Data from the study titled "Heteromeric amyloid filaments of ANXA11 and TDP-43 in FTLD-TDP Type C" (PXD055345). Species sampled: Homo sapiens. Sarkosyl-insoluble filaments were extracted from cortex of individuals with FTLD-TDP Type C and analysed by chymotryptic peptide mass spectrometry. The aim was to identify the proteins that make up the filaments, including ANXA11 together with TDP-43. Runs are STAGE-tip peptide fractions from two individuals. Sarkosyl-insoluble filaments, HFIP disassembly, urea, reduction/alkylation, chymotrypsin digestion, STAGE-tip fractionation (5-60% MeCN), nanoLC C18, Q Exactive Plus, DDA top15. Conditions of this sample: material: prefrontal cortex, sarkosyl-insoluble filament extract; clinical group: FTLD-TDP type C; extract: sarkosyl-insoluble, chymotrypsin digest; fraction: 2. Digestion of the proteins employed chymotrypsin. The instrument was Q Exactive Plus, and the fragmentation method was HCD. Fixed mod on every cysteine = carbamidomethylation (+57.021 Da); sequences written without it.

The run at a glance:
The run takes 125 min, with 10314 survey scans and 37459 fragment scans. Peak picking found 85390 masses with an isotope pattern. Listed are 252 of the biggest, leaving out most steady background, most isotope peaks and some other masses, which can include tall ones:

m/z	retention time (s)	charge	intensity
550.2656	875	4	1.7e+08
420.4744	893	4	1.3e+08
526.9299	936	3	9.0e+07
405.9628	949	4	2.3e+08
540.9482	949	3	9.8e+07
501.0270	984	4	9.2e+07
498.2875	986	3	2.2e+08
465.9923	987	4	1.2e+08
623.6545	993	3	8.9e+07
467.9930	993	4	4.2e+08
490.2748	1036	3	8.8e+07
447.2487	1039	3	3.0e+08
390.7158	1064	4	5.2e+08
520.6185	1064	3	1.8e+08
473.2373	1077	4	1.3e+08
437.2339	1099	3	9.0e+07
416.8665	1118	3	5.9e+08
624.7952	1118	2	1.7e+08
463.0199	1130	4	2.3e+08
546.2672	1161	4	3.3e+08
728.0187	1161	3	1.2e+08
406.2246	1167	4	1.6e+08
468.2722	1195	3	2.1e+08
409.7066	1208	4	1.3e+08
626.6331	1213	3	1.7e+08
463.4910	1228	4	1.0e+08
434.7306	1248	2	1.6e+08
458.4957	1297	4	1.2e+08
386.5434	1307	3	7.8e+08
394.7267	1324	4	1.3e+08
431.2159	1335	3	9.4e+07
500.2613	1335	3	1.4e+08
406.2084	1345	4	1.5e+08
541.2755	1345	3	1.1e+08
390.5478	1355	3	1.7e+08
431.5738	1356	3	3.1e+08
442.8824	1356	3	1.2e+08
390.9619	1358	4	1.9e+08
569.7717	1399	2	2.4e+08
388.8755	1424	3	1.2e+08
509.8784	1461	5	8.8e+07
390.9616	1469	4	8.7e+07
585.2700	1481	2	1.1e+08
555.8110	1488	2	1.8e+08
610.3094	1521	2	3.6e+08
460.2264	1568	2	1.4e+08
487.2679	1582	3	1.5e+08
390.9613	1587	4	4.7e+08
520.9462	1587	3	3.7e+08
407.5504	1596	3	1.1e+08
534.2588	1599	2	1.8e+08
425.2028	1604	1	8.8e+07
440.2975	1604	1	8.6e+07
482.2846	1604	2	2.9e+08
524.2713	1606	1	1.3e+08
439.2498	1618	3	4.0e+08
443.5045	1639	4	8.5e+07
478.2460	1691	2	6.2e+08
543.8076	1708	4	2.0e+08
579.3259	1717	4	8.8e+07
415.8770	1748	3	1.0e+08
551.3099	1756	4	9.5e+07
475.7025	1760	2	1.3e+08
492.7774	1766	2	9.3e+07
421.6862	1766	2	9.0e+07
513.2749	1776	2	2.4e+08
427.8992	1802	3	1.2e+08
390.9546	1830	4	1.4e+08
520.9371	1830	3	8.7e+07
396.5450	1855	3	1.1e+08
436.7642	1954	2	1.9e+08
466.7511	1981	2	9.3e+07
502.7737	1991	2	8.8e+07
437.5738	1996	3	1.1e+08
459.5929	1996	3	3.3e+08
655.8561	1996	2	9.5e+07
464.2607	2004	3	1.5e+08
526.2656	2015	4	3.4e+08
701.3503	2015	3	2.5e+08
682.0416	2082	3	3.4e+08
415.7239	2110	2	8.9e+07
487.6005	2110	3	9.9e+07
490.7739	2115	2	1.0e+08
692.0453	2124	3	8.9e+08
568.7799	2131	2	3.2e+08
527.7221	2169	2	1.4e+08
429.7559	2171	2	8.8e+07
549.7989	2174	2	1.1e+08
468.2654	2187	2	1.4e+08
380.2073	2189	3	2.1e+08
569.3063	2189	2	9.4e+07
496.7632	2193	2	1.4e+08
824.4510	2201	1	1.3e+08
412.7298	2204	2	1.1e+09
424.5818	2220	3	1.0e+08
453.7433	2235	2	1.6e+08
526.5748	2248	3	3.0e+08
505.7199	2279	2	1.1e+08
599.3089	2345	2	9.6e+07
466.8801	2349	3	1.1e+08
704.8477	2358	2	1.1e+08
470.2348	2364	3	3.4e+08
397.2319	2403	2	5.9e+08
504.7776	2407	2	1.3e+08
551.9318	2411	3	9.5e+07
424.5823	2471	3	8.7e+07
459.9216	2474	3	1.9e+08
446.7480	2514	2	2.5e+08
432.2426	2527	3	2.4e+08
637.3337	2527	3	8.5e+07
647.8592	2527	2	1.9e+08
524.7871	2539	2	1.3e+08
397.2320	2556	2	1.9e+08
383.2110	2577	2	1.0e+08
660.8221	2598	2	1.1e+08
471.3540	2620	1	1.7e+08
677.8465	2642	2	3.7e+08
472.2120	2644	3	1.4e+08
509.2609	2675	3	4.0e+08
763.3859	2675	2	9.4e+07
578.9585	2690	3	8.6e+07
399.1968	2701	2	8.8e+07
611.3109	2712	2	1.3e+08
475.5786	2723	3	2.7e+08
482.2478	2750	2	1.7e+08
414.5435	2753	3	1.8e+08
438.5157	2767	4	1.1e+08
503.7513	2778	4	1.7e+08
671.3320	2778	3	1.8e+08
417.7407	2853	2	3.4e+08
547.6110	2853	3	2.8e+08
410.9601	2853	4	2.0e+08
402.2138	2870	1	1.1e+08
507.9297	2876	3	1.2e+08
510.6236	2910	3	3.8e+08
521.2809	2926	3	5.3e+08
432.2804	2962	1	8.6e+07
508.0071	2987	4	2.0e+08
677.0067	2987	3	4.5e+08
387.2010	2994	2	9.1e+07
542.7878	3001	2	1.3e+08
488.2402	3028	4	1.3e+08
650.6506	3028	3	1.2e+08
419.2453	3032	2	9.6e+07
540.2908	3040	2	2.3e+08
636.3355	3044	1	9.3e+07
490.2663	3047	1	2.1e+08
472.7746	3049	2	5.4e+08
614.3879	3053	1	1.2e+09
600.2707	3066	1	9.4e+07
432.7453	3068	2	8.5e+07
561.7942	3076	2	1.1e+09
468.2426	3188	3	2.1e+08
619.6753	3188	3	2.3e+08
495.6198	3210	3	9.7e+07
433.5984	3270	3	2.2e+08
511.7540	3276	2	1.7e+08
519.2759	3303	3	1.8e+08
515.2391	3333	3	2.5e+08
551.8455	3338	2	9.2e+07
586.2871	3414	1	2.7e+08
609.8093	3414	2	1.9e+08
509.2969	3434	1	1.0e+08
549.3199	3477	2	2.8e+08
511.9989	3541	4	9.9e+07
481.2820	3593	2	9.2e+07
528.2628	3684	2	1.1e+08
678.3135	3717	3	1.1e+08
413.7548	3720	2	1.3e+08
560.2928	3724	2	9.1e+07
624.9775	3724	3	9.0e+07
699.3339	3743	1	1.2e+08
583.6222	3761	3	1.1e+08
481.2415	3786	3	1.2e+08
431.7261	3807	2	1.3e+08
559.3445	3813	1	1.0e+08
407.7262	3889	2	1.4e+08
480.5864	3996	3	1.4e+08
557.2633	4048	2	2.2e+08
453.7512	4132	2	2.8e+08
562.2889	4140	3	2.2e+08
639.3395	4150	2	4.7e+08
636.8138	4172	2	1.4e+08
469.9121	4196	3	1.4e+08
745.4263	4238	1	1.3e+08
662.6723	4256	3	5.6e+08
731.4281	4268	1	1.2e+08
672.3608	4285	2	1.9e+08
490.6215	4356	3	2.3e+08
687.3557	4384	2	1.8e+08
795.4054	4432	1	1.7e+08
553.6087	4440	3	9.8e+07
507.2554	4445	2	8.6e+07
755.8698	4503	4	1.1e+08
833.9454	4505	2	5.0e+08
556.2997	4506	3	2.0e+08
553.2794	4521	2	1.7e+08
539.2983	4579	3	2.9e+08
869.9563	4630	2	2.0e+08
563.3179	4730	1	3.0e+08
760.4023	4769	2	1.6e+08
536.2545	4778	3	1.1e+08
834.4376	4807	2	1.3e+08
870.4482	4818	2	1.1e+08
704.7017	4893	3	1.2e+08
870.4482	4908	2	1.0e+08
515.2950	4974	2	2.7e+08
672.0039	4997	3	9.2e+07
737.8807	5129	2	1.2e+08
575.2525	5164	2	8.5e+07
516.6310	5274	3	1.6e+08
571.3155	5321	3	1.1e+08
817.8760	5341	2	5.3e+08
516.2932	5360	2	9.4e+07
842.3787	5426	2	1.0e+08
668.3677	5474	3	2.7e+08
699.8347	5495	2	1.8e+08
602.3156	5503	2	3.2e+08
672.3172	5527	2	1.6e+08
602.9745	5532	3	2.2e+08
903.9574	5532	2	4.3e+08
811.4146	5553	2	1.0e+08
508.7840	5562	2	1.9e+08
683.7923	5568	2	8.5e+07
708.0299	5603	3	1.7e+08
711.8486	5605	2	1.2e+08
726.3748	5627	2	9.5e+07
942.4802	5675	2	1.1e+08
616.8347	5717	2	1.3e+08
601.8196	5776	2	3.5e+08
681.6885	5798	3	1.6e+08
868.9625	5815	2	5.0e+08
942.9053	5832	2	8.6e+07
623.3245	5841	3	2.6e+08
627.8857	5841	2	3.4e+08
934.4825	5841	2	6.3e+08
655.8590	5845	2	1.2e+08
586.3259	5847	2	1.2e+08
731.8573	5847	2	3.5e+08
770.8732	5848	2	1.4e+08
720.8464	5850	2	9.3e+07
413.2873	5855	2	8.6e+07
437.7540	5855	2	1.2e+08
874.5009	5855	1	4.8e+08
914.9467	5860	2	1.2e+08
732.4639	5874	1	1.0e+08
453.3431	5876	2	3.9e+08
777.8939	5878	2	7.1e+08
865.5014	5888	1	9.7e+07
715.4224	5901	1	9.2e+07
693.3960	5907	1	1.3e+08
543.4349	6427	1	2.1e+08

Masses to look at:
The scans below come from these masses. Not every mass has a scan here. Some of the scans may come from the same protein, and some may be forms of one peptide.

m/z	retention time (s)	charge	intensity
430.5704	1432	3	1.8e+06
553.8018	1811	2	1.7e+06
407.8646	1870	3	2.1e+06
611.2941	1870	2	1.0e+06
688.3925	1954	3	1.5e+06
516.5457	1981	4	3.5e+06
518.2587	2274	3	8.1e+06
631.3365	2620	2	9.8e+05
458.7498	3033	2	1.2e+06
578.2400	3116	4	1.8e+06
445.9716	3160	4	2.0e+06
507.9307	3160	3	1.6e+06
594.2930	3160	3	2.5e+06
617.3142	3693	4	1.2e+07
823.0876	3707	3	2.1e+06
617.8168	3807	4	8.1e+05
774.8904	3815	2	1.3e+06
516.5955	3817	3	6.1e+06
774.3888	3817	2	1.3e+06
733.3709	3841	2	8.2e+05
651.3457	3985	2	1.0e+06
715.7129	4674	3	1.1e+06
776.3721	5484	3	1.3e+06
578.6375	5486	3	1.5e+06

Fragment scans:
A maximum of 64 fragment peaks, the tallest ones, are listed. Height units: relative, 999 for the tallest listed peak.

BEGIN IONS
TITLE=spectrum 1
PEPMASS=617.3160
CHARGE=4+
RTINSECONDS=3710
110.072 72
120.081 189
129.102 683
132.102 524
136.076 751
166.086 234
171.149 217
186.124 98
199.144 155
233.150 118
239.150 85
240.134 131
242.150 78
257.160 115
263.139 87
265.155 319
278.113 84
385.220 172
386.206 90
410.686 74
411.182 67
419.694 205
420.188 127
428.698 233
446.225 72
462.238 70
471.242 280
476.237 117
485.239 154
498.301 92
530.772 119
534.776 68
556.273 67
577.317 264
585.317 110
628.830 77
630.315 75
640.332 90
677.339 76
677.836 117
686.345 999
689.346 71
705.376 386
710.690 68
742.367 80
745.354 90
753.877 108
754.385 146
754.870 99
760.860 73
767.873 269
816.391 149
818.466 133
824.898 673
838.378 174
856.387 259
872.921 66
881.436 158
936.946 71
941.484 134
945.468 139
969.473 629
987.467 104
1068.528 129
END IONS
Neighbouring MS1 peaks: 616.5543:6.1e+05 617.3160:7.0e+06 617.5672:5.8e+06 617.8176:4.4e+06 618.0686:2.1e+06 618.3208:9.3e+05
Annotation:
m/z 120.081: b3-H2O^2
m/z 132.102: y1
m/z 136.076: immonium Y
m/z 186.124: internal GK
m/z 233.150: y2
m/z 239.150: b3-H2O
m/z 240.134: b3-NH3
m/z 242.150: internal QL
m/z 257.160: b3
m/z 278.113: internal YN
m/z 385.220: b4
m/z 446.225: internal KEST
m/z 498.301: b5
m/z 577.317: y5
m/z 585.317: b11^2
m/z 628.830: b12^2
m/z 677.339: b13-H2O^2
m/z 677.836: b13-NH3^2
m/z 686.345: b13^2
m/z 705.376: y6
m/z 742.367: b7
m/z 767.873: b14^2
m/z 816.391: b15-NH3^2
m/z 818.466: y7
m/z 824.898: b15^2
m/z 872.921: b16-NH3^2
m/z 881.436: b16^2
m/z 936.946: b17-NH3^2
m/z 945.468: b17^2
Plausible peptides: {"AGKQLEDGRTLSDYNIQKESTL": 0.99}

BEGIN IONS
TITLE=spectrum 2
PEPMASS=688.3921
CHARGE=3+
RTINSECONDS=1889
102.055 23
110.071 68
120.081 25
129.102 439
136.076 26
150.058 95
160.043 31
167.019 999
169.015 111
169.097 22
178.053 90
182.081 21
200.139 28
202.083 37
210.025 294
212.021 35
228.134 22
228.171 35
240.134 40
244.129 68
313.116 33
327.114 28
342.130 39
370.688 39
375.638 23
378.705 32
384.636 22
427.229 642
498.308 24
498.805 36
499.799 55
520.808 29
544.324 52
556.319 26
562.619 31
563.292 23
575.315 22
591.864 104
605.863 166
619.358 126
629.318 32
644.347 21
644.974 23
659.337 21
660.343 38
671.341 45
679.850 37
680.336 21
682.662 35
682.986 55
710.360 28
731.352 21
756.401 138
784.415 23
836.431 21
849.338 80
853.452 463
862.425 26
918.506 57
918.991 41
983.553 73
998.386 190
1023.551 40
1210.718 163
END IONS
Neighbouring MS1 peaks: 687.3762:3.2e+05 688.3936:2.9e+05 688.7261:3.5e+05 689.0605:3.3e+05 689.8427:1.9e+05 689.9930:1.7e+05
Annotation:
m/z 102.055: immonium E
m/z 228.171: b2
m/z 378.705: y6^2
m/z 427.229: y7^2
m/z 520.808: b9^2
m/z 544.324: y4
m/z 605.863: b11^2
m/z 756.401: y6
m/z 836.431: y7-NH3
m/z 853.452: y7
m/z 918.506: y16^2
m/z 1023.551: y9
m/z 1210.718: b11
Plausible peptides: {"VKAKIQDKEGIPPDQQRL": 0.90}

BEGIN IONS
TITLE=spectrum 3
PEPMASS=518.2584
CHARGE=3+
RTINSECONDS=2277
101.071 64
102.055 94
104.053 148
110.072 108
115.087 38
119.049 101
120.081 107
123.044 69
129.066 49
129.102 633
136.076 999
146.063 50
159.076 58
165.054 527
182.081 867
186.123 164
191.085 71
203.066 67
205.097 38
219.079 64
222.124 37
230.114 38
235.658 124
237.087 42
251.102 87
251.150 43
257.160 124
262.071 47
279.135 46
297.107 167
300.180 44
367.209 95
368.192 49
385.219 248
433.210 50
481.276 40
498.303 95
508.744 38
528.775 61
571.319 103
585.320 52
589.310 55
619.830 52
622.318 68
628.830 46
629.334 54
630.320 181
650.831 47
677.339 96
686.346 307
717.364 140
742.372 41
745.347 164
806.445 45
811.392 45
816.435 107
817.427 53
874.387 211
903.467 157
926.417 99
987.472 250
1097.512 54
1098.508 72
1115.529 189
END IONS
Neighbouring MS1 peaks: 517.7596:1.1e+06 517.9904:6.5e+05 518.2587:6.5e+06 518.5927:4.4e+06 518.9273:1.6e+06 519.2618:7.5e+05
Relative to scan 1, the neutral mass is about 913.48 Da lighter. Shared peaks include scan 1's b3, b4, b5, b7, b11^2, b12^2 and b13^2.
Annotation:
m/z 101.071: a2
m/z 102.055: immonium E
m/z 120.081: b3-H2O^2
m/z 129.066: b2
m/z 136.076: immonium Y
m/z 182.081: y1
m/z 186.123: internal GK
m/z 203.066: internal SD
m/z 257.160: b3
m/z 297.107: y2
m/z 367.209: b4-H2O
m/z 368.192: b4-NH3
m/z 385.219: b4
m/z 481.276: b5-NH3
m/z 498.303: b5
m/z 528.775: b10^2
m/z 585.320: b11^2
m/z 619.830: b12-H2O^2
m/z 628.830: b12^2
m/z 629.334: b12^2 13C
m/z 677.339: b13-H2O^2
m/z 686.346: b13^2
m/z 742.372: b7
m/z 811.392: y7
m/z 926.417: y8
Plausible peptides: {"AGKQLEDGRTLSDY": 0.99}

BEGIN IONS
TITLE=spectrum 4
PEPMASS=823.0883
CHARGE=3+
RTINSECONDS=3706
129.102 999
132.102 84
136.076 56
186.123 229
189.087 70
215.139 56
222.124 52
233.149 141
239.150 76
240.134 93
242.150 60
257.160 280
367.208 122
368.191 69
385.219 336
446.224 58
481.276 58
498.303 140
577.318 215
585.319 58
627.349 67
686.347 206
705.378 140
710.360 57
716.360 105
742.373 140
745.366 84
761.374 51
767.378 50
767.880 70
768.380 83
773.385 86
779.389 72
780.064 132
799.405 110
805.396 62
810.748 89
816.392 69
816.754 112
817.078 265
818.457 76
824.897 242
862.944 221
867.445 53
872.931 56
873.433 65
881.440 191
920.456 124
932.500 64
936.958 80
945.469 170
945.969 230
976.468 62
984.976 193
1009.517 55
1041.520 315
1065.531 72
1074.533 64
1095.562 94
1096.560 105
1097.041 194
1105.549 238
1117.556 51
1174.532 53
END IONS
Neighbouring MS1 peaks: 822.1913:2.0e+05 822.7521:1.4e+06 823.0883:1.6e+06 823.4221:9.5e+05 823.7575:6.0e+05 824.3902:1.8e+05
Annotation:
m/z 132.102: y1
m/z 136.076: immonium Y
m/z 186.123: internal GK
m/z 189.087: internal ST
m/z 215.139: y2-H2O
m/z 233.149: y2
m/z 239.150: b3-H2O
m/z 240.134: b3-NH3
m/z 242.150: internal QL
m/z 257.160: b3
m/z 367.208: b4-H2O
m/z 368.191: b4-NH3
m/z 385.219: b4
m/z 446.224: internal KEST
m/z 481.276: b5-NH3
m/z 498.303: b5
m/z 577.318: y5
m/z 585.319: b11^2
m/z 627.349: b6
m/z 686.347: b13^2
m/z 705.378: y6
m/z 742.373: b7
m/z 767.880: b14^2
m/z 768.380: b14^2 13C
m/z 780.064: y20^3
m/z 816.392: b15-NH3^2
m/z 816.754: precursor-H2O^3
m/z 817.078: precursor-NH3^3
m/z 818.457: y7
m/z 824.897: b15^2
m/z 862.944: y15^2
m/z 872.931: b16-NH3^2
m/z 873.433: b16-NH3^2 13C
m/z 881.440: b16^2
m/z 920.456: y16^2
m/z 932.500: y8
m/z 936.958: b17-NH3^2
m/z 945.469: b17^2
m/z 945.969: b17^2 13C
m/z 976.468: y17-NH3^2
m/z 984.976: y17^2
m/z 1009.517: b18^2
m/z 1041.520: y18^2
m/z 1065.531: b19-NH3^2
m/z 1095.562: y9
m/z 1096.560: y9 13C
m/z 1097.041: y19-NH3^2
m/z 1105.549: y19^2
m/z 1117.556: b20^2
Plausible peptides: {"AGKQLEDGRTLSDYNIQKESTL selected as M+1": 0.99}

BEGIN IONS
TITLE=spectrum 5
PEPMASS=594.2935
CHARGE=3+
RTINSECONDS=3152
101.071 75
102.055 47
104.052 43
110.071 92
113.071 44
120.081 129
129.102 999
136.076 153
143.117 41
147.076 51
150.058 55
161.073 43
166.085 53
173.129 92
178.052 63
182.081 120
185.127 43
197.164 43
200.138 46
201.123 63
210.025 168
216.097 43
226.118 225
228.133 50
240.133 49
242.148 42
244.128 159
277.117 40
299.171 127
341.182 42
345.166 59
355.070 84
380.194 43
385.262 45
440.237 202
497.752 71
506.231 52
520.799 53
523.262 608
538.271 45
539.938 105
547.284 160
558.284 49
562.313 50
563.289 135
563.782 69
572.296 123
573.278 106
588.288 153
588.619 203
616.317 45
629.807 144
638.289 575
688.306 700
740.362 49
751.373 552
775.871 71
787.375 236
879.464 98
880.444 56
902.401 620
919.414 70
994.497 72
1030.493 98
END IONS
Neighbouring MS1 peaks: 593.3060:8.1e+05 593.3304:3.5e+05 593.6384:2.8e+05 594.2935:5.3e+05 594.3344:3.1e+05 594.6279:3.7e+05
Annotation:
m/z 101.071: immonium Q
m/z 102.055: immonium E
m/z 104.052: immonium M
m/z 136.076: immonium Y
m/z 161.073: a2
m/z 182.081: y1
m/z 244.128: internal DK
m/z 345.166: b3
m/z 440.237: y7^2
m/z 497.752: y8^2
m/z 506.231: y4-NH3
m/z 523.262: y4
m/z 547.284: y9^2
m/z 563.289: b10-H2O^2
m/z 563.782: b10-NH3^2
m/z 572.296: b10^2
m/z 573.278: b5
m/z 588.288: precursor-H2O^3
m/z 588.619: precursor-NH3^3
m/z 629.807: b11^2
m/z 638.289: y5
m/z 688.306: b6
m/z 751.373: y6
m/z 787.375: b7
m/z 879.464: y7
m/z 902.401: b8
m/z 994.497: y8
m/z 1030.493: b9
Plausible peptides: {"GMRVEDVDKLDQRGY": 0.99}

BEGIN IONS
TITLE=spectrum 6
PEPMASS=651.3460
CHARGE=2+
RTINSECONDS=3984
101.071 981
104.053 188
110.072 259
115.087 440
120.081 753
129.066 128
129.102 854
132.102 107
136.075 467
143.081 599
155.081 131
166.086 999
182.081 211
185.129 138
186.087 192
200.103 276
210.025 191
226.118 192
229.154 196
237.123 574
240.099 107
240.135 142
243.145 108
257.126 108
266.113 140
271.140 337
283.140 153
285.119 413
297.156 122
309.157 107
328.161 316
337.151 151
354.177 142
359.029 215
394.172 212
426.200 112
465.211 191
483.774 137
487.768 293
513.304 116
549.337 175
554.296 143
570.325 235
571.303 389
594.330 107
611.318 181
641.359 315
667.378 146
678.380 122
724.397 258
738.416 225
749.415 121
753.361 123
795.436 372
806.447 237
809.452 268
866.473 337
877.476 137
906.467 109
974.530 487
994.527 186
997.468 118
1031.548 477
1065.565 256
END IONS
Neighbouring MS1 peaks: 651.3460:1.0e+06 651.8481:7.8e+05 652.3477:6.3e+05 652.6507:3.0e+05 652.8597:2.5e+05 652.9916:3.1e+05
Annotation:
m/z 101.071: immonium Q
m/z 115.087: a2
m/z 120.081: immonium F
m/z 129.066: internal AG
m/z 143.081: b2
m/z 155.081: internal GP
m/z 166.086: y1
m/z 185.129: internal LA
m/z 186.087: internal QG
m/z 200.103: internal AQ
m/z 226.118: internal GPA
m/z 237.123: y2
m/z 243.145: a3
m/z 257.126: internal AQG
m/z 271.140: b3
m/z 283.140: internal QGP
m/z 297.156: internal PAGA
m/z 328.161: b4
m/z 354.177: internal AQGP
m/z 426.200: internal PAGAE
m/z 487.768: y10^2
m/z 549.337: y5
m/z 554.296: internal PAGAEK
m/z 571.303: y12-H2O^2
m/z 678.380: y6
m/z 749.415: y7
m/z 806.447: y8
m/z 877.476: y9
m/z 974.530: y10
m/z 994.527: b11
m/z 1031.548: y11
m/z 1065.565: b12
Plausible peptides: {"AAQGPAGAEKLAAF": 0.99}

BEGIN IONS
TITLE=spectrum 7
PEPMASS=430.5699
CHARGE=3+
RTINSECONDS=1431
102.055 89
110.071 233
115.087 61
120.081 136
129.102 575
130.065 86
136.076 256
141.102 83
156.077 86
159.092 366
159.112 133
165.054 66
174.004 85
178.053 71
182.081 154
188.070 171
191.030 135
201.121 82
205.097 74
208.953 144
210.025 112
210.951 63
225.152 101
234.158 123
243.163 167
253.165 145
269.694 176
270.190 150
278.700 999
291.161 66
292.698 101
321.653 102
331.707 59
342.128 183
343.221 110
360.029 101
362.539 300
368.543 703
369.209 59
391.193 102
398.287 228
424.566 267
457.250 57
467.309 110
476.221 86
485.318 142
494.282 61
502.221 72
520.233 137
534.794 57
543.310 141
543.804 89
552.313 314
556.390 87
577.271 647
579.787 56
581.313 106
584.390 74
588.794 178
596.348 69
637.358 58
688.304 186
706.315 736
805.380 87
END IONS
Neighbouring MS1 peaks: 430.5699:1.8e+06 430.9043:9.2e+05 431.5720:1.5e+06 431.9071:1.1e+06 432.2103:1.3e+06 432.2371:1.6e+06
Annotation:
m/z 102.055: immonium E
m/z 159.092: immonium W
m/z 205.097: y1
m/z 234.158: b4-H2O^2
m/z 243.163: b4^2
m/z 253.165: b2-NH3
m/z 270.190: b2
m/z 292.698: b5^2
m/z 398.287: b3
m/z 424.566: precursor-H2O^3
m/z 467.309: b4-H2O
m/z 476.221: y3
m/z 485.318: b4
m/z 502.221: internal ETRD
m/z 534.794: b9-NH3^2
m/z 543.310: b9^2
m/z 556.390: a5
m/z 577.271: y4
m/z 584.390: b5
m/z 688.304: y5-H2O
m/z 706.315: y5
m/z 805.380: y6
Plausible peptides: {"LRKSVETRDW": 0.99}

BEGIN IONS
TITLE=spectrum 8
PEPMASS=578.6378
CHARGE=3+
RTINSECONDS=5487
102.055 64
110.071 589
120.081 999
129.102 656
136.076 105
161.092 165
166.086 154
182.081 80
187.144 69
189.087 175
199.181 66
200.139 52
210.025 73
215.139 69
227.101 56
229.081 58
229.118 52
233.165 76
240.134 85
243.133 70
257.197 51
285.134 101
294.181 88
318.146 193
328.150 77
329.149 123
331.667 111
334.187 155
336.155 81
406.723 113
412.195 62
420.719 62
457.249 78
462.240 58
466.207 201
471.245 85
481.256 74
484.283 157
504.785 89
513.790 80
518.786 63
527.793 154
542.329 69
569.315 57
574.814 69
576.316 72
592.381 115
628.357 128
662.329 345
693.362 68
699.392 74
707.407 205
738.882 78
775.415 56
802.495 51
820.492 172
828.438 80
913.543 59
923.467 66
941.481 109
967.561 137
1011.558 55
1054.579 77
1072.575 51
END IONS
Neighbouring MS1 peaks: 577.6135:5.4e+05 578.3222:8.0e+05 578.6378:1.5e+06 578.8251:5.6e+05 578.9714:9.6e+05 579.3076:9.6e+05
Annotation:
m/z 102.055: a1
m/z 110.071: immonium H
m/z 120.081: immonium F
m/z 136.076: immonium Y
m/z 182.081: y1
m/z 187.144: internal TL-CO
m/z 200.139: internal KA
m/z 215.139: internal TL
m/z 227.101: internal PE
m/z 240.134: b2-H2O
m/z 285.134: internal HF
m/z 329.149: y2
m/z 331.667: y5^2
m/z 334.187: internal PVH
m/z 420.719: b7-H2O^2
m/z 466.207: y3
m/z 471.245: b8-H2O^2
m/z 481.256: internal PVHF
m/z 576.316: b10-H2O^2
m/z 662.329: y5
m/z 693.362: b6-H2O
m/z 738.882: y12^2
m/z 775.415: y6
m/z 941.481: b8-H2O
m/z 1072.575: b9
Plausible peptides: {"EKARPEFTLPVHFY": 0.90}

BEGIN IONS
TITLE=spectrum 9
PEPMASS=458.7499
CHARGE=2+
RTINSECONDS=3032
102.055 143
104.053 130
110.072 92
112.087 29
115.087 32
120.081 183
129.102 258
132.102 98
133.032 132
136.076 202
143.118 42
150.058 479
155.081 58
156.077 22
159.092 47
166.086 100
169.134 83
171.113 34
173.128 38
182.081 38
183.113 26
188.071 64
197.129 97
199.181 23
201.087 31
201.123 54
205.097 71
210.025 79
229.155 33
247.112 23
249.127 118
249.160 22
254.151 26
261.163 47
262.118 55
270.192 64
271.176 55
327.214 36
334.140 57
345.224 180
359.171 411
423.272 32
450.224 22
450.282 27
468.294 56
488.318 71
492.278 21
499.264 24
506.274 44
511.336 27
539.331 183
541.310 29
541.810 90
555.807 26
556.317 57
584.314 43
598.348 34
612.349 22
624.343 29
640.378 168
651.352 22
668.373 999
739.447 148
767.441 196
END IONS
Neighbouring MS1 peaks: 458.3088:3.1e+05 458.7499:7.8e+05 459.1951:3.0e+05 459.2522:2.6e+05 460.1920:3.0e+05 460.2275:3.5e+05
Annotation:
m/z 102.055: immonium E
m/z 104.053: immonium M
m/z 112.087: immonium R-NH3
m/z 150.058: y1
m/z 249.127: y2
m/z 261.163: b5-H2O^2
m/z 270.192: b2
m/z 450.282: b4-H2O
m/z 468.294: b4
m/z 511.336: a5
m/z 539.331: b5
m/z 640.378: a6
m/z 651.352: b6-NH3
m/z 668.373: b6
m/z 739.447: a7
m/z 767.441: b7
Plausible peptides: {"RLPTAEVM": 0.99}

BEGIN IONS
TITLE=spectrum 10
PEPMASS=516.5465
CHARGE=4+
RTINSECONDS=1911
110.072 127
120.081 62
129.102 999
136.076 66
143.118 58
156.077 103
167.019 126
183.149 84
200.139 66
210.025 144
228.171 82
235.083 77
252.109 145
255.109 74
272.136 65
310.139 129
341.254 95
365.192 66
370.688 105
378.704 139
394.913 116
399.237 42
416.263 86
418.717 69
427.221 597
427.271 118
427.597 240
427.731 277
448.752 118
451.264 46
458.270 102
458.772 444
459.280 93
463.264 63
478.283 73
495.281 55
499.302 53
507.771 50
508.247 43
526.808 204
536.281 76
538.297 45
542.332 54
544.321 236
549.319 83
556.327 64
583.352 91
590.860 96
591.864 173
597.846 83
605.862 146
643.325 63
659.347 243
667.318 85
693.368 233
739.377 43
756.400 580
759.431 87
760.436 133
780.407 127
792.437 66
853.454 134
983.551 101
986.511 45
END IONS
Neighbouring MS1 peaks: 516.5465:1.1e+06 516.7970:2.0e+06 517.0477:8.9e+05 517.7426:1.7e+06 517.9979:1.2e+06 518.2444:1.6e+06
Same neutral mass as scan 2, in a different charge state and at about the same time. Recurring here: that scan's b2, b11^2, y4, y6, y6^2 and y7.
Annotation:
m/z 228.171: b2
m/z 310.139: internal PPD
m/z 378.704: y6^2
m/z 399.237: y3-NH3
m/z 416.263: y3
m/z 418.717: y7-NH3^2
m/z 544.321: y4
m/z 549.319: b10^2
m/z 605.862: b11^2
m/z 659.347: y5
m/z 739.377: y6-NH3
m/z 756.400: y6
m/z 760.436: b14^2
m/z 853.454: y7
Plausible peptides: {"VKAKIQDKEGIPPDQQRL": 0.90}

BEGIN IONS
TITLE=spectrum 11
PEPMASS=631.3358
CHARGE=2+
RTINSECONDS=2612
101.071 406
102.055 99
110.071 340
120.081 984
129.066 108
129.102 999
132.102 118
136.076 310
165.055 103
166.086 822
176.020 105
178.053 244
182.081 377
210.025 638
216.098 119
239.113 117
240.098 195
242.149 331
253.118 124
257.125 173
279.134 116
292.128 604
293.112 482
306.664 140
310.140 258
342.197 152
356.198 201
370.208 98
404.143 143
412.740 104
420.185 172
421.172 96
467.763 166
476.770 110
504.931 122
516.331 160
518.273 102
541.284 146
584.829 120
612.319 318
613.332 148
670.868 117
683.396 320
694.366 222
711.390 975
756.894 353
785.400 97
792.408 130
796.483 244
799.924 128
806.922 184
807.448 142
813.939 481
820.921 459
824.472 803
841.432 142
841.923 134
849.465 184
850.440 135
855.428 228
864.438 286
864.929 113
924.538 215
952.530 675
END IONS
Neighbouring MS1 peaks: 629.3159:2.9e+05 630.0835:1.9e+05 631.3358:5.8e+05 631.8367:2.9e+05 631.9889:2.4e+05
Annotation:
m/z 101.071: a1
m/z 136.076: immonium Y
m/z 182.081: y1
m/z 292.128: y2-H2O
m/z 293.112: y2-NH3
m/z 306.664: b6^2
m/z 310.140: y2
m/z 356.198: b7^2
m/z 370.208: internal LQQ
m/z 412.740: b8^2
m/z 420.185: y3-H2O
m/z 421.172: y3-NH3
m/z 467.763: b9-H2O^2
m/z 476.770: b9^2
m/z 541.284: b5
m/z 612.319: b6
m/z 683.396: a7
m/z 694.366: b7-NH3
m/z 711.390: b7
m/z 796.483: a8
m/z 807.448: b8-NH3
m/z 824.472: b8
m/z 924.538: a9
m/z 952.530: b9
Plausible peptides: {"QGRAQAVLQQY": 0.95}

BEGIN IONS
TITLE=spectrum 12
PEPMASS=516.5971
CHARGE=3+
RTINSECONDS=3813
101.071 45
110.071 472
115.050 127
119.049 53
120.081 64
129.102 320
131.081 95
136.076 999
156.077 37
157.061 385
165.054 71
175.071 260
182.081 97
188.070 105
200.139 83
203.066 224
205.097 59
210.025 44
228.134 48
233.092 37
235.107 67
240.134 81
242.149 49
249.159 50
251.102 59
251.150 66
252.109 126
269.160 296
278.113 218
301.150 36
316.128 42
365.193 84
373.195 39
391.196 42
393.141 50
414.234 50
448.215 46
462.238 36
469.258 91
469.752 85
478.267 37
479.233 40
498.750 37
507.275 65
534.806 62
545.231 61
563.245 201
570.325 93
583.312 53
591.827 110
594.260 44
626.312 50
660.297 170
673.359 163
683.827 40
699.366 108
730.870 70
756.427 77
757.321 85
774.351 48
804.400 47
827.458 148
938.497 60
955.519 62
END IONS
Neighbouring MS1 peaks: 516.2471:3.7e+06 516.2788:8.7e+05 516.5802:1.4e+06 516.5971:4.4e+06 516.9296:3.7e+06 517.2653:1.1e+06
Annotation:
m/z 101.071: immonium Q
m/z 110.071: immonium H
m/z 136.076: immonium Y
m/z 175.071: a2
m/z 200.139: internal NI-CO
m/z 203.066: b2
m/z 228.134: internal NI
m/z 242.149: y4^2
m/z 251.150: y2-H2O
m/z 269.160: y2
m/z 278.113: internal YN
m/z 393.141: internal DYN
m/z 414.234: y7^2
m/z 469.258: y8-H2O^2
m/z 469.752: y8-NH3^2
m/z 478.267: y8^2
m/z 534.806: y9^2
m/z 570.325: y5
m/z 583.312: y10-NH3^2
m/z 591.827: y10^2
m/z 673.359: y11^2
m/z 699.366: y6
m/z 730.870: y12^2
m/z 827.458: y7
m/z 938.497: y8-NH3
m/z 955.519: y8
Plausible peptides: {"SDYNIQKESTLHL": 0.90}
Looks chimeric with: DFKGDPIGGHINNY (3+, m/z 516.25): y1 182.081, b3 391.196, b4 448.215, b5 563.245, b6 660.297, y7 774.351

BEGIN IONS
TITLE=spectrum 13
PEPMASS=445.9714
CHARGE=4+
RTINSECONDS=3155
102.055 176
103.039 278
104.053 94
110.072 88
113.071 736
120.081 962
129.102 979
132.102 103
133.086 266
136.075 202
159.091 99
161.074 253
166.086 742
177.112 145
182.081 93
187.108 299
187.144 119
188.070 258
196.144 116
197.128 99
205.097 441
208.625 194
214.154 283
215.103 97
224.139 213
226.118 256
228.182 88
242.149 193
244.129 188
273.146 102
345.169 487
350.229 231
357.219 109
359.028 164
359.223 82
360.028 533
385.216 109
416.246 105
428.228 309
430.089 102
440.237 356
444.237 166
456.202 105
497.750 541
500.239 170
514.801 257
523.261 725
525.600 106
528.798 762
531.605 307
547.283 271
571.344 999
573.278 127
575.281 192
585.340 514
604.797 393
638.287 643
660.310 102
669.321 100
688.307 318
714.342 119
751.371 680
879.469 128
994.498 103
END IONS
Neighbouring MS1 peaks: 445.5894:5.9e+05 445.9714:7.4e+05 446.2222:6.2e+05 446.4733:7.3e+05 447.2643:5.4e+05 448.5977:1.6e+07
The same neutral mass as scan 5, at another charge and at about the same time. Recurring here: that scan's y4, y5, y6, y7, y7^2, y8, y8^2 and y9^2.
Annotation:
m/z 102.055: immonium E
m/z 104.053: immonium M
m/z 136.075: immonium Y
m/z 161.074: a2
m/z 182.081: y1
m/z 345.169: b3
m/z 385.216: internal RVE
m/z 416.246: a4
m/z 440.237: y7^2
m/z 444.237: b4
m/z 497.750: y8^2
m/z 523.261: y4
m/z 531.605: y13^3
m/z 547.283: y9^2
m/z 573.278: b5
m/z 575.281: y14^3
m/z 604.797: y10^2
m/z 638.287: y5
m/z 660.310: y11-H2O^2
m/z 669.321: y11^2
m/z 688.307: b6
m/z 751.371: y6
m/z 879.469: y7
m/z 994.498: y8
Plausible peptides: {"GMRVEDVDKLDQRGY": 0.99}

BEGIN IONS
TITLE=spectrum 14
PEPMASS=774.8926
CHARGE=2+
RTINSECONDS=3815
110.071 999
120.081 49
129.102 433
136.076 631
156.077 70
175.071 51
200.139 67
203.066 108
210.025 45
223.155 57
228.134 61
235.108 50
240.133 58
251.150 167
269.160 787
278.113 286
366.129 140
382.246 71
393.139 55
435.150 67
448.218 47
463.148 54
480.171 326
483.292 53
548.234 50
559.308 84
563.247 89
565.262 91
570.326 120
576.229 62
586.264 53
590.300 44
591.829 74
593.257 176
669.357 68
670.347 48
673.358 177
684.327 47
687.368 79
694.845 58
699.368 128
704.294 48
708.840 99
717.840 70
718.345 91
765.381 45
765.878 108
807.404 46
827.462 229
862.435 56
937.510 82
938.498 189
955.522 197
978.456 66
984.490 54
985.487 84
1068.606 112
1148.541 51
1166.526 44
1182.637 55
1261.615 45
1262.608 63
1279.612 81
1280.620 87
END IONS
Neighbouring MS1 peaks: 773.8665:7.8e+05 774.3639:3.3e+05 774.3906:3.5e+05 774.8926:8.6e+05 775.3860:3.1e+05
Annotation:
m/z 110.071: immonium H
m/z 136.076: immonium Y
m/z 175.071: a2
m/z 200.139: internal NI-CO
m/z 203.066: b2
m/z 228.134: internal NI
m/z 251.150: y2-H2O
m/z 269.160: y2
m/z 278.113: internal YN
m/z 366.129: b3
m/z 382.246: y3
m/z 393.139: internal DYN
m/z 463.148: b4-NH3
m/z 480.171: b4
m/z 483.292: y4
m/z 565.262: a5
m/z 570.326: y5
m/z 576.229: b5-NH3
m/z 591.829: y10^2
m/z 593.257: b5
m/z 673.358: y11^2
m/z 699.368: y6
m/z 704.294: b6-NH3
m/z 708.840: b12^2
m/z 765.381: precursor-H2O^2
m/z 765.878: precursor-NH3^2
m/z 827.462: y7
m/z 937.510: y8-H2O
m/z 938.498: y8-NH3
m/z 955.522: y8
m/z 978.456: b8
m/z 1068.606: y9
m/z 1166.526: b10
m/z 1182.637: y10
m/z 1261.615: b11-H2O
m/z 1262.608: b11-H2O 13C
m/z 1279.612: b11
m/z 1280.620: b11 13C
Plausible peptides: {"SDYNIQKESTLHL selected as M+1": 0.99}

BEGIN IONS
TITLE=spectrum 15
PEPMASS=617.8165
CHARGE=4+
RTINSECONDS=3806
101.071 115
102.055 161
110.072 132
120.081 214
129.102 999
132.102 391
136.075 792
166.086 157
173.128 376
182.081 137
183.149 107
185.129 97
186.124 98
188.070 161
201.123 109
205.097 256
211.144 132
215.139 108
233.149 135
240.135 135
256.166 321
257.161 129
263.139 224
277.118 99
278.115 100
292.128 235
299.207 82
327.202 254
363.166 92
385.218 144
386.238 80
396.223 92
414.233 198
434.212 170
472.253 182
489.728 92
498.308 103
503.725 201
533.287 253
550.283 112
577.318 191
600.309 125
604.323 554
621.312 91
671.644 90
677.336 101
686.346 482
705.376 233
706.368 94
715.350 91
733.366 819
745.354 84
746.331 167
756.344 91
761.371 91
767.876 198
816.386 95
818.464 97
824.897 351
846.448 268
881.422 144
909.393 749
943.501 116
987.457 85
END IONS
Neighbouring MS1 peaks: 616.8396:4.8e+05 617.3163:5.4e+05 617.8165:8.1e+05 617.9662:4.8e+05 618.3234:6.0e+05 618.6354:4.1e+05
Annotation:
m/z 101.071: a2
m/z 102.055: immonium E
m/z 120.081: b3-H2O^2
m/z 132.102: y1
m/z 136.075: immonium Y
m/z 215.139: y2-H2O
m/z 233.149: y2
m/z 240.135: b3-NH3
m/z 257.161: b3
m/z 385.218: b4
m/z 498.308: b5
m/z 577.318: y5
m/z 677.336: b13-H2O^2
m/z 686.346: b13^2
m/z 705.376: y6
m/z 767.876: b14^2
m/z 816.386: b15-NH3^2
m/z 818.464: y7
m/z 824.897: b15^2
Plausible peptides: {"AGKQLEDGRTLSDYNIQKESTL selected as M+2": 0.90}

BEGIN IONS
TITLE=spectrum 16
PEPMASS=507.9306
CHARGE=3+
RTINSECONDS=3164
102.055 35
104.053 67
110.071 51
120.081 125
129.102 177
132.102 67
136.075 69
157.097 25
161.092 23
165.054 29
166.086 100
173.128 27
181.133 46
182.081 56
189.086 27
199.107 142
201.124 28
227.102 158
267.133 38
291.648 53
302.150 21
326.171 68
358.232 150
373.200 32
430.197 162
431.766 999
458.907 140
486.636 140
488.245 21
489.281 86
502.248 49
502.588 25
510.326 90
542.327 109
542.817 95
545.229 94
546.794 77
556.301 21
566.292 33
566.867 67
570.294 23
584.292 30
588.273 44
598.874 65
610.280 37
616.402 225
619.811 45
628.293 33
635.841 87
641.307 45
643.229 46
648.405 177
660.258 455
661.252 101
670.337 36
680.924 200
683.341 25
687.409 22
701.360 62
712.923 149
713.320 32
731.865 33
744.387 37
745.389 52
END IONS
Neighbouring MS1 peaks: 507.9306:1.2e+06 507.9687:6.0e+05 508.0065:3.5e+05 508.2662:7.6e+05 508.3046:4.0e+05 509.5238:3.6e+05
Annotation:
m/z 120.081: immonium F
m/z 166.086: y1
m/z 267.133: y2
m/z 431.766: y7^2
m/z 489.281: y8^2
m/z 545.229: b5
m/z 546.794: y9^2
m/z 584.292: b10-NH3^2
m/z 619.811: b11-NH3^2
m/z 643.229: b6-NH3
m/z 660.258: b6
m/z 670.337: b12-NH3^2
m/z 683.341: y12^2
Plausible peptides: {"RASDDDLRRVATF": 0.99}

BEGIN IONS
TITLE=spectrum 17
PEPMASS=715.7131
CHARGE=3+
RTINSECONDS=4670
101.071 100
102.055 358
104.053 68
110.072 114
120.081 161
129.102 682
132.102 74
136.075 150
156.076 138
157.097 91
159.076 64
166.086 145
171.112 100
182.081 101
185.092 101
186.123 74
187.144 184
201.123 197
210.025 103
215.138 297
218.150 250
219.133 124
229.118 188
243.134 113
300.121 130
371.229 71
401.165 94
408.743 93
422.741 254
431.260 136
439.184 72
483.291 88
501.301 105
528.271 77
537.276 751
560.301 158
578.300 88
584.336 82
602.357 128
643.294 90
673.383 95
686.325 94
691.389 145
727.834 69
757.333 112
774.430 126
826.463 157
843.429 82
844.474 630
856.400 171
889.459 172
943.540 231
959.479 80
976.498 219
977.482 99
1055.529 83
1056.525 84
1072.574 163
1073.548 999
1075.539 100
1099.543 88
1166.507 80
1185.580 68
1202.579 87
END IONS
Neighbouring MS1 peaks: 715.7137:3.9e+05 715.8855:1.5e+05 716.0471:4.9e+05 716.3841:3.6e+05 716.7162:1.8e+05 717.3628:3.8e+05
Annotation:
m/z 102.055: immonium E
m/z 157.097: internal PS-CO
m/z 159.076: b2
m/z 185.092: internal PS
m/z 186.123: internal GK
m/z 187.144: internal TI-CO
m/z 201.123: y2-NH3
m/z 215.138: internal TI
m/z 218.150: y2
m/z 229.118: internal EV
m/z 243.134: internal LE
m/z 401.165: internal PSDT
m/z 422.741: b8^2
m/z 431.260: y4
m/z 483.291: b5-H2O
m/z 501.301: b5
m/z 528.271: y10-H2O^2
m/z 537.276: y10^2
m/z 560.301: y5
m/z 584.336: b6-H2O
m/z 602.357: b6
m/z 643.294: internal PSDTIE
m/z 673.383: y6
m/z 774.430: y7
m/z 826.463: b8-H2O
m/z 844.474: b8
m/z 889.459: y8
m/z 943.540: b9
m/z 959.479: y9-NH3
m/z 976.498: y9
m/z 1055.529: y10-H2O
m/z 1056.525: y10-NH3
m/z 1072.574: b10
m/z 1073.548: y10
m/z 1185.580: y11-NH3
m/z 1202.579: y11
Plausible peptides: {"TGKTITLEVEPSDTIENVKA": 0.99}

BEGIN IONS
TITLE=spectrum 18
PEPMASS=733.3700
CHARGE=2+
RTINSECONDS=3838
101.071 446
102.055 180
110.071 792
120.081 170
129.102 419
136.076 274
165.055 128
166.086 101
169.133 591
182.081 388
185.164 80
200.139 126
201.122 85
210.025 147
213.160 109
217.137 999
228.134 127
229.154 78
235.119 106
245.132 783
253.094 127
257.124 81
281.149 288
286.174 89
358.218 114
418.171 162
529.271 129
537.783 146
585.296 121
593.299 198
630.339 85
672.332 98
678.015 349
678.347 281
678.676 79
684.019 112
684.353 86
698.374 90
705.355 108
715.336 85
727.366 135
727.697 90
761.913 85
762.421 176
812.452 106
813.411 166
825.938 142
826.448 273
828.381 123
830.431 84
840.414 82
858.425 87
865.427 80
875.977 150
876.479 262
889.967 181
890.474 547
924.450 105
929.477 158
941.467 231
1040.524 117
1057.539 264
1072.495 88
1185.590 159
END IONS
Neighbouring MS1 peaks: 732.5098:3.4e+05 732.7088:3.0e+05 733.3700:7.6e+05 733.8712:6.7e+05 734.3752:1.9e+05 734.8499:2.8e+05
Annotation:
m/z 101.071: immonium Q
m/z 102.055: immonium E
m/z 136.076: immonium Y
m/z 182.081: y1
m/z 217.137: a2
m/z 245.132: b2
m/z 281.149: y2
m/z 358.218: b3
m/z 529.271: b9^2
m/z 593.299: b10^2
m/z 929.477: b8
m/z 1057.539: b9
m/z 1185.590: b10
Plausible peptides: {"LMLNEKEAQQVY": 0.99}

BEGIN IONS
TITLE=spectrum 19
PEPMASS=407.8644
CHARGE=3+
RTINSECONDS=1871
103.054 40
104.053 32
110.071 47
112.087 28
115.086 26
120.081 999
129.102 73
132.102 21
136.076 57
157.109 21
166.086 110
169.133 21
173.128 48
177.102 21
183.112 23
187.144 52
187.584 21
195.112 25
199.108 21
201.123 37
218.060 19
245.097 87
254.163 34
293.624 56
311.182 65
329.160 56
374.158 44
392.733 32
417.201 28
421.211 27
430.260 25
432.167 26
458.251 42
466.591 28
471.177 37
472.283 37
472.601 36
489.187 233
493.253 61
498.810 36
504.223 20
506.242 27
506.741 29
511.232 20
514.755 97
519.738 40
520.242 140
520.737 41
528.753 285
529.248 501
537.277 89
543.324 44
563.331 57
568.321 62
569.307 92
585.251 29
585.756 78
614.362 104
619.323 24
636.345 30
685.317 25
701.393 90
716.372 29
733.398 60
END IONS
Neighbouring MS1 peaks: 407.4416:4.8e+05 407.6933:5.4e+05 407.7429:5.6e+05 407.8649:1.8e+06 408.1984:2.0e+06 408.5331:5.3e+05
Annotation:
m/z 112.087: immonium R-NH3
m/z 120.081: immonium F
m/z 166.086: y1
m/z 187.584: b3^2
m/z 218.060: b2
m/z 245.097: b4^2
m/z 293.624: b5^2
m/z 374.158: b3
m/z 421.211: b7^2
m/z 432.167: internal CRD
m/z 471.177: b4-H2O
m/z 489.187: b4
m/z 528.753: b9^2
m/z 537.277: y4
m/z 568.321: internal PVRTN
m/z 619.323: y5-NH3
m/z 636.345: y5
m/z 716.372: y6-NH3
m/z 733.398: y6
Plausible peptides: {"GCRDPVRTNF": 0.99}

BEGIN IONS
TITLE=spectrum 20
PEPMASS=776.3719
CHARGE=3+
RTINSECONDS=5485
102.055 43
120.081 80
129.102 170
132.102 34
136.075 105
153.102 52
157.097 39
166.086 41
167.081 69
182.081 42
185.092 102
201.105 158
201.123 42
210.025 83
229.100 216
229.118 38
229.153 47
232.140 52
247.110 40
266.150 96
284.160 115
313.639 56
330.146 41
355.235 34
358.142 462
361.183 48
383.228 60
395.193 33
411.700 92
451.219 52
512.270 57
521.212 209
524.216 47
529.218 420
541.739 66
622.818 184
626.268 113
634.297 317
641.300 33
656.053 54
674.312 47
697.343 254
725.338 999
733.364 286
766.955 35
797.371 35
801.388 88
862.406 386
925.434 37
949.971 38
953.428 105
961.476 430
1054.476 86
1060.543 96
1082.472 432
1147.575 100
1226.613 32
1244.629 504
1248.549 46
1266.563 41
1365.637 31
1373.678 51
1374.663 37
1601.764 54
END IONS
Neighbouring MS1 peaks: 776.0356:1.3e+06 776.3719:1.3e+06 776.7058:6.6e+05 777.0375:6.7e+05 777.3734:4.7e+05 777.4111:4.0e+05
Annotation:
m/z 102.055: immonium E
m/z 157.097: internal PS-CO
m/z 167.081: internal PS-H2O
m/z 185.092: internal PS
m/z 201.105: internal PM-CO
m/z 201.123: internal VE-CO
m/z 229.100: internal PM
m/z 229.118: internal VE
m/z 232.140: y2
m/z 266.150: internal PSV-H2O
m/z 284.160: internal PSV
m/z 313.639: b5^2
m/z 358.142: internal PME
m/z 361.183: y3
m/z 383.228: internal PSVV
m/z 411.700: b7^2
m/z 512.270: internal PSVVE
m/z 521.212: y4
m/z 529.218: b4
m/z 541.739: b9^2
m/z 622.818: y11^2
m/z 626.268: b5
m/z 634.297: y5
m/z 641.300: internal PMEPSV
m/z 674.312: b12-H2O^2
m/z 697.343: a6
m/z 725.338: b6
m/z 733.364: y6
m/z 797.371: b14^2
m/z 801.388: y14^2
m/z 862.406: y7
m/z 925.434: a8
m/z 953.428: b8
m/z 961.476: y8
m/z 1054.476: a9
m/z 1060.543: y9
m/z 1082.472: b9
m/z 1147.575: y10
m/z 1226.613: y11-H2O
m/z 1244.629: y11
m/z 1248.549: b11-H2O
m/z 1266.563: b11
m/z 1365.637: b12
m/z 1373.678: y12
m/z 1601.764: y14
Plausible peptides: {"RCPDPVPMEPSVVEVICERG selected as M+1": 0.99}

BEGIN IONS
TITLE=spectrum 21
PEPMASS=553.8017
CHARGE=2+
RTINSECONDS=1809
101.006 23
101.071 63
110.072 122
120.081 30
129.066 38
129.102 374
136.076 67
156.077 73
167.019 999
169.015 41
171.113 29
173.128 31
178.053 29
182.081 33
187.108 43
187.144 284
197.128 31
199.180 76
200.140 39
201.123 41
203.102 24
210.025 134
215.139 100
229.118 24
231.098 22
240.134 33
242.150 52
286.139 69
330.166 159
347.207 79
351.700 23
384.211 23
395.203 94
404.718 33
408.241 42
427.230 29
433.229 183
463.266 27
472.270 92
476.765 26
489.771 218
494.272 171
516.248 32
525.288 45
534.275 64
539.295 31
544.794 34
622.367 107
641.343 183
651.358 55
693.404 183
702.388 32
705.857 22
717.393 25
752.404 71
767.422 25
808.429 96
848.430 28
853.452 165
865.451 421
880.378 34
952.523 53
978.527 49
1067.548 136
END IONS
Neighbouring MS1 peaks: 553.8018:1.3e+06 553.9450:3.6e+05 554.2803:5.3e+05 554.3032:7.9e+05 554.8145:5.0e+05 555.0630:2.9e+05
Annotation:
m/z 101.071: a2
m/z 129.066: b2
m/z 136.076: immonium Y
m/z 182.081: y1
m/z 242.150: b3
m/z 286.139: internal IGD
m/z 347.207: y6^2
m/z 395.203: y3
m/z 404.718: y7^2
m/z 433.229: y8^2
m/z 463.266: b10^2
m/z 489.771: y9^2
m/z 494.272: y4
m/z 525.288: y10^2
m/z 544.794: precursor-H2O^2
m/z 622.367: y5
m/z 693.404: y6
m/z 808.429: y7
m/z 848.430: y8-NH3
m/z 865.451: y8
m/z 978.527: y9
Plausible peptides: {"GAIGDAKVGRY": 0.99}

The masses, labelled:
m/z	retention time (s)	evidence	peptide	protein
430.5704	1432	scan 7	LRKSVETRDW	VPS51
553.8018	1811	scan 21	GAIGDAKVGRY	GIPC1
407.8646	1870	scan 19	GCRDPVRTNF	PYGM
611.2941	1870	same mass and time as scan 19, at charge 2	GCRDPVRTNF	PYGM
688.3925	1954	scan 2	VKAKIQDKEGIPPDQQRL	RPS27A (or a close relative)
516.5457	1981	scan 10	VKAKIQDKEGIPPDQQRL	RPS27A (or a close relative)
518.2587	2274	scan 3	AGKQLEDGRTLSDY	RPS27A (or a close relative)
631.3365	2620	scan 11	QGRAQAVLQQY	VPS51
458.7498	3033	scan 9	RLPTAEVM	GIPC1
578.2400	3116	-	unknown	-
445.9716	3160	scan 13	GMRVEDVDKLDQRGY	PYGM
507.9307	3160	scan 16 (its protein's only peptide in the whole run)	RASDDDLRRVATF	MTM1 (rests on one peptide)
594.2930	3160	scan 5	GMRVEDVDKLDQRGY	PYGM
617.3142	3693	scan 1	AGKQLEDGRTLSDYNIQKESTL	RPS27A (or a close relative)
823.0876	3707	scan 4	AGKQLEDGRTLSDYNIQKESTL selected as M+1	RPS27A (or a close relative)
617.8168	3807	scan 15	AGKQLEDGRTLSDYNIQKESTL selected as M+2	RPS27A (or a close relative)
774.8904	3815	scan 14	SDYNIQKESTLHL selected as M+1	RPS27A (or a close relative)
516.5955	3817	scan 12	SDYNIQKESTLHL	RPS27A (or a close relative)
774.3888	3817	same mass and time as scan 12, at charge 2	SDYNIQKESTLHL	RPS27A (or a close relative)
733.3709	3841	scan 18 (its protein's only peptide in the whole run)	LMLNEKEAQQVY	PTGES2 (rests on one peptide)
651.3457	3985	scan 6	AAQGPAGAEKLAAF	VPS51
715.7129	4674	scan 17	TGKTITLEVEPSDTIENVKA	RPS27A (or a close relative)
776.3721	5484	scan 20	RCPDPVPMEPSVVEVICERG selected as M+1	VPS51
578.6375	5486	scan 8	EKARPEFTLPVHFY	PYGM

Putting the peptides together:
- Scans 1, 2, 3, 4, 10, 12, 14, 15 and 17: 5 peptides of Ubiquitin-ribosomal protein eS31 fusion protein (RPS27A, P62979). These scans cover residues 9-43 and 46-69 of its 156 residues. Each could also come from a close relative.
- Scans 5, 8, 13 and 19: 3 peptides of Glycogen phosphorylase, muscle form (PYGM, P11217). These scans cover residues 191-204, 318-327 and 713-727 of its 842 residues.
- Scans 6, 7, 11 and 20: 4 peptides of Vacuolar protein sorting-associated protein 51 homolog (VPS51, Q9UID3). These scans cover residues 203-213, 327-340, 591-600 and 763-782 of its 782 residues.
- Scans 9 and 21: 2 peptides of PDZ domain-containing protein GIPC1 (GIPC1, O14908). These scans cover residues 91-98 and 323-333 of its 333 residues.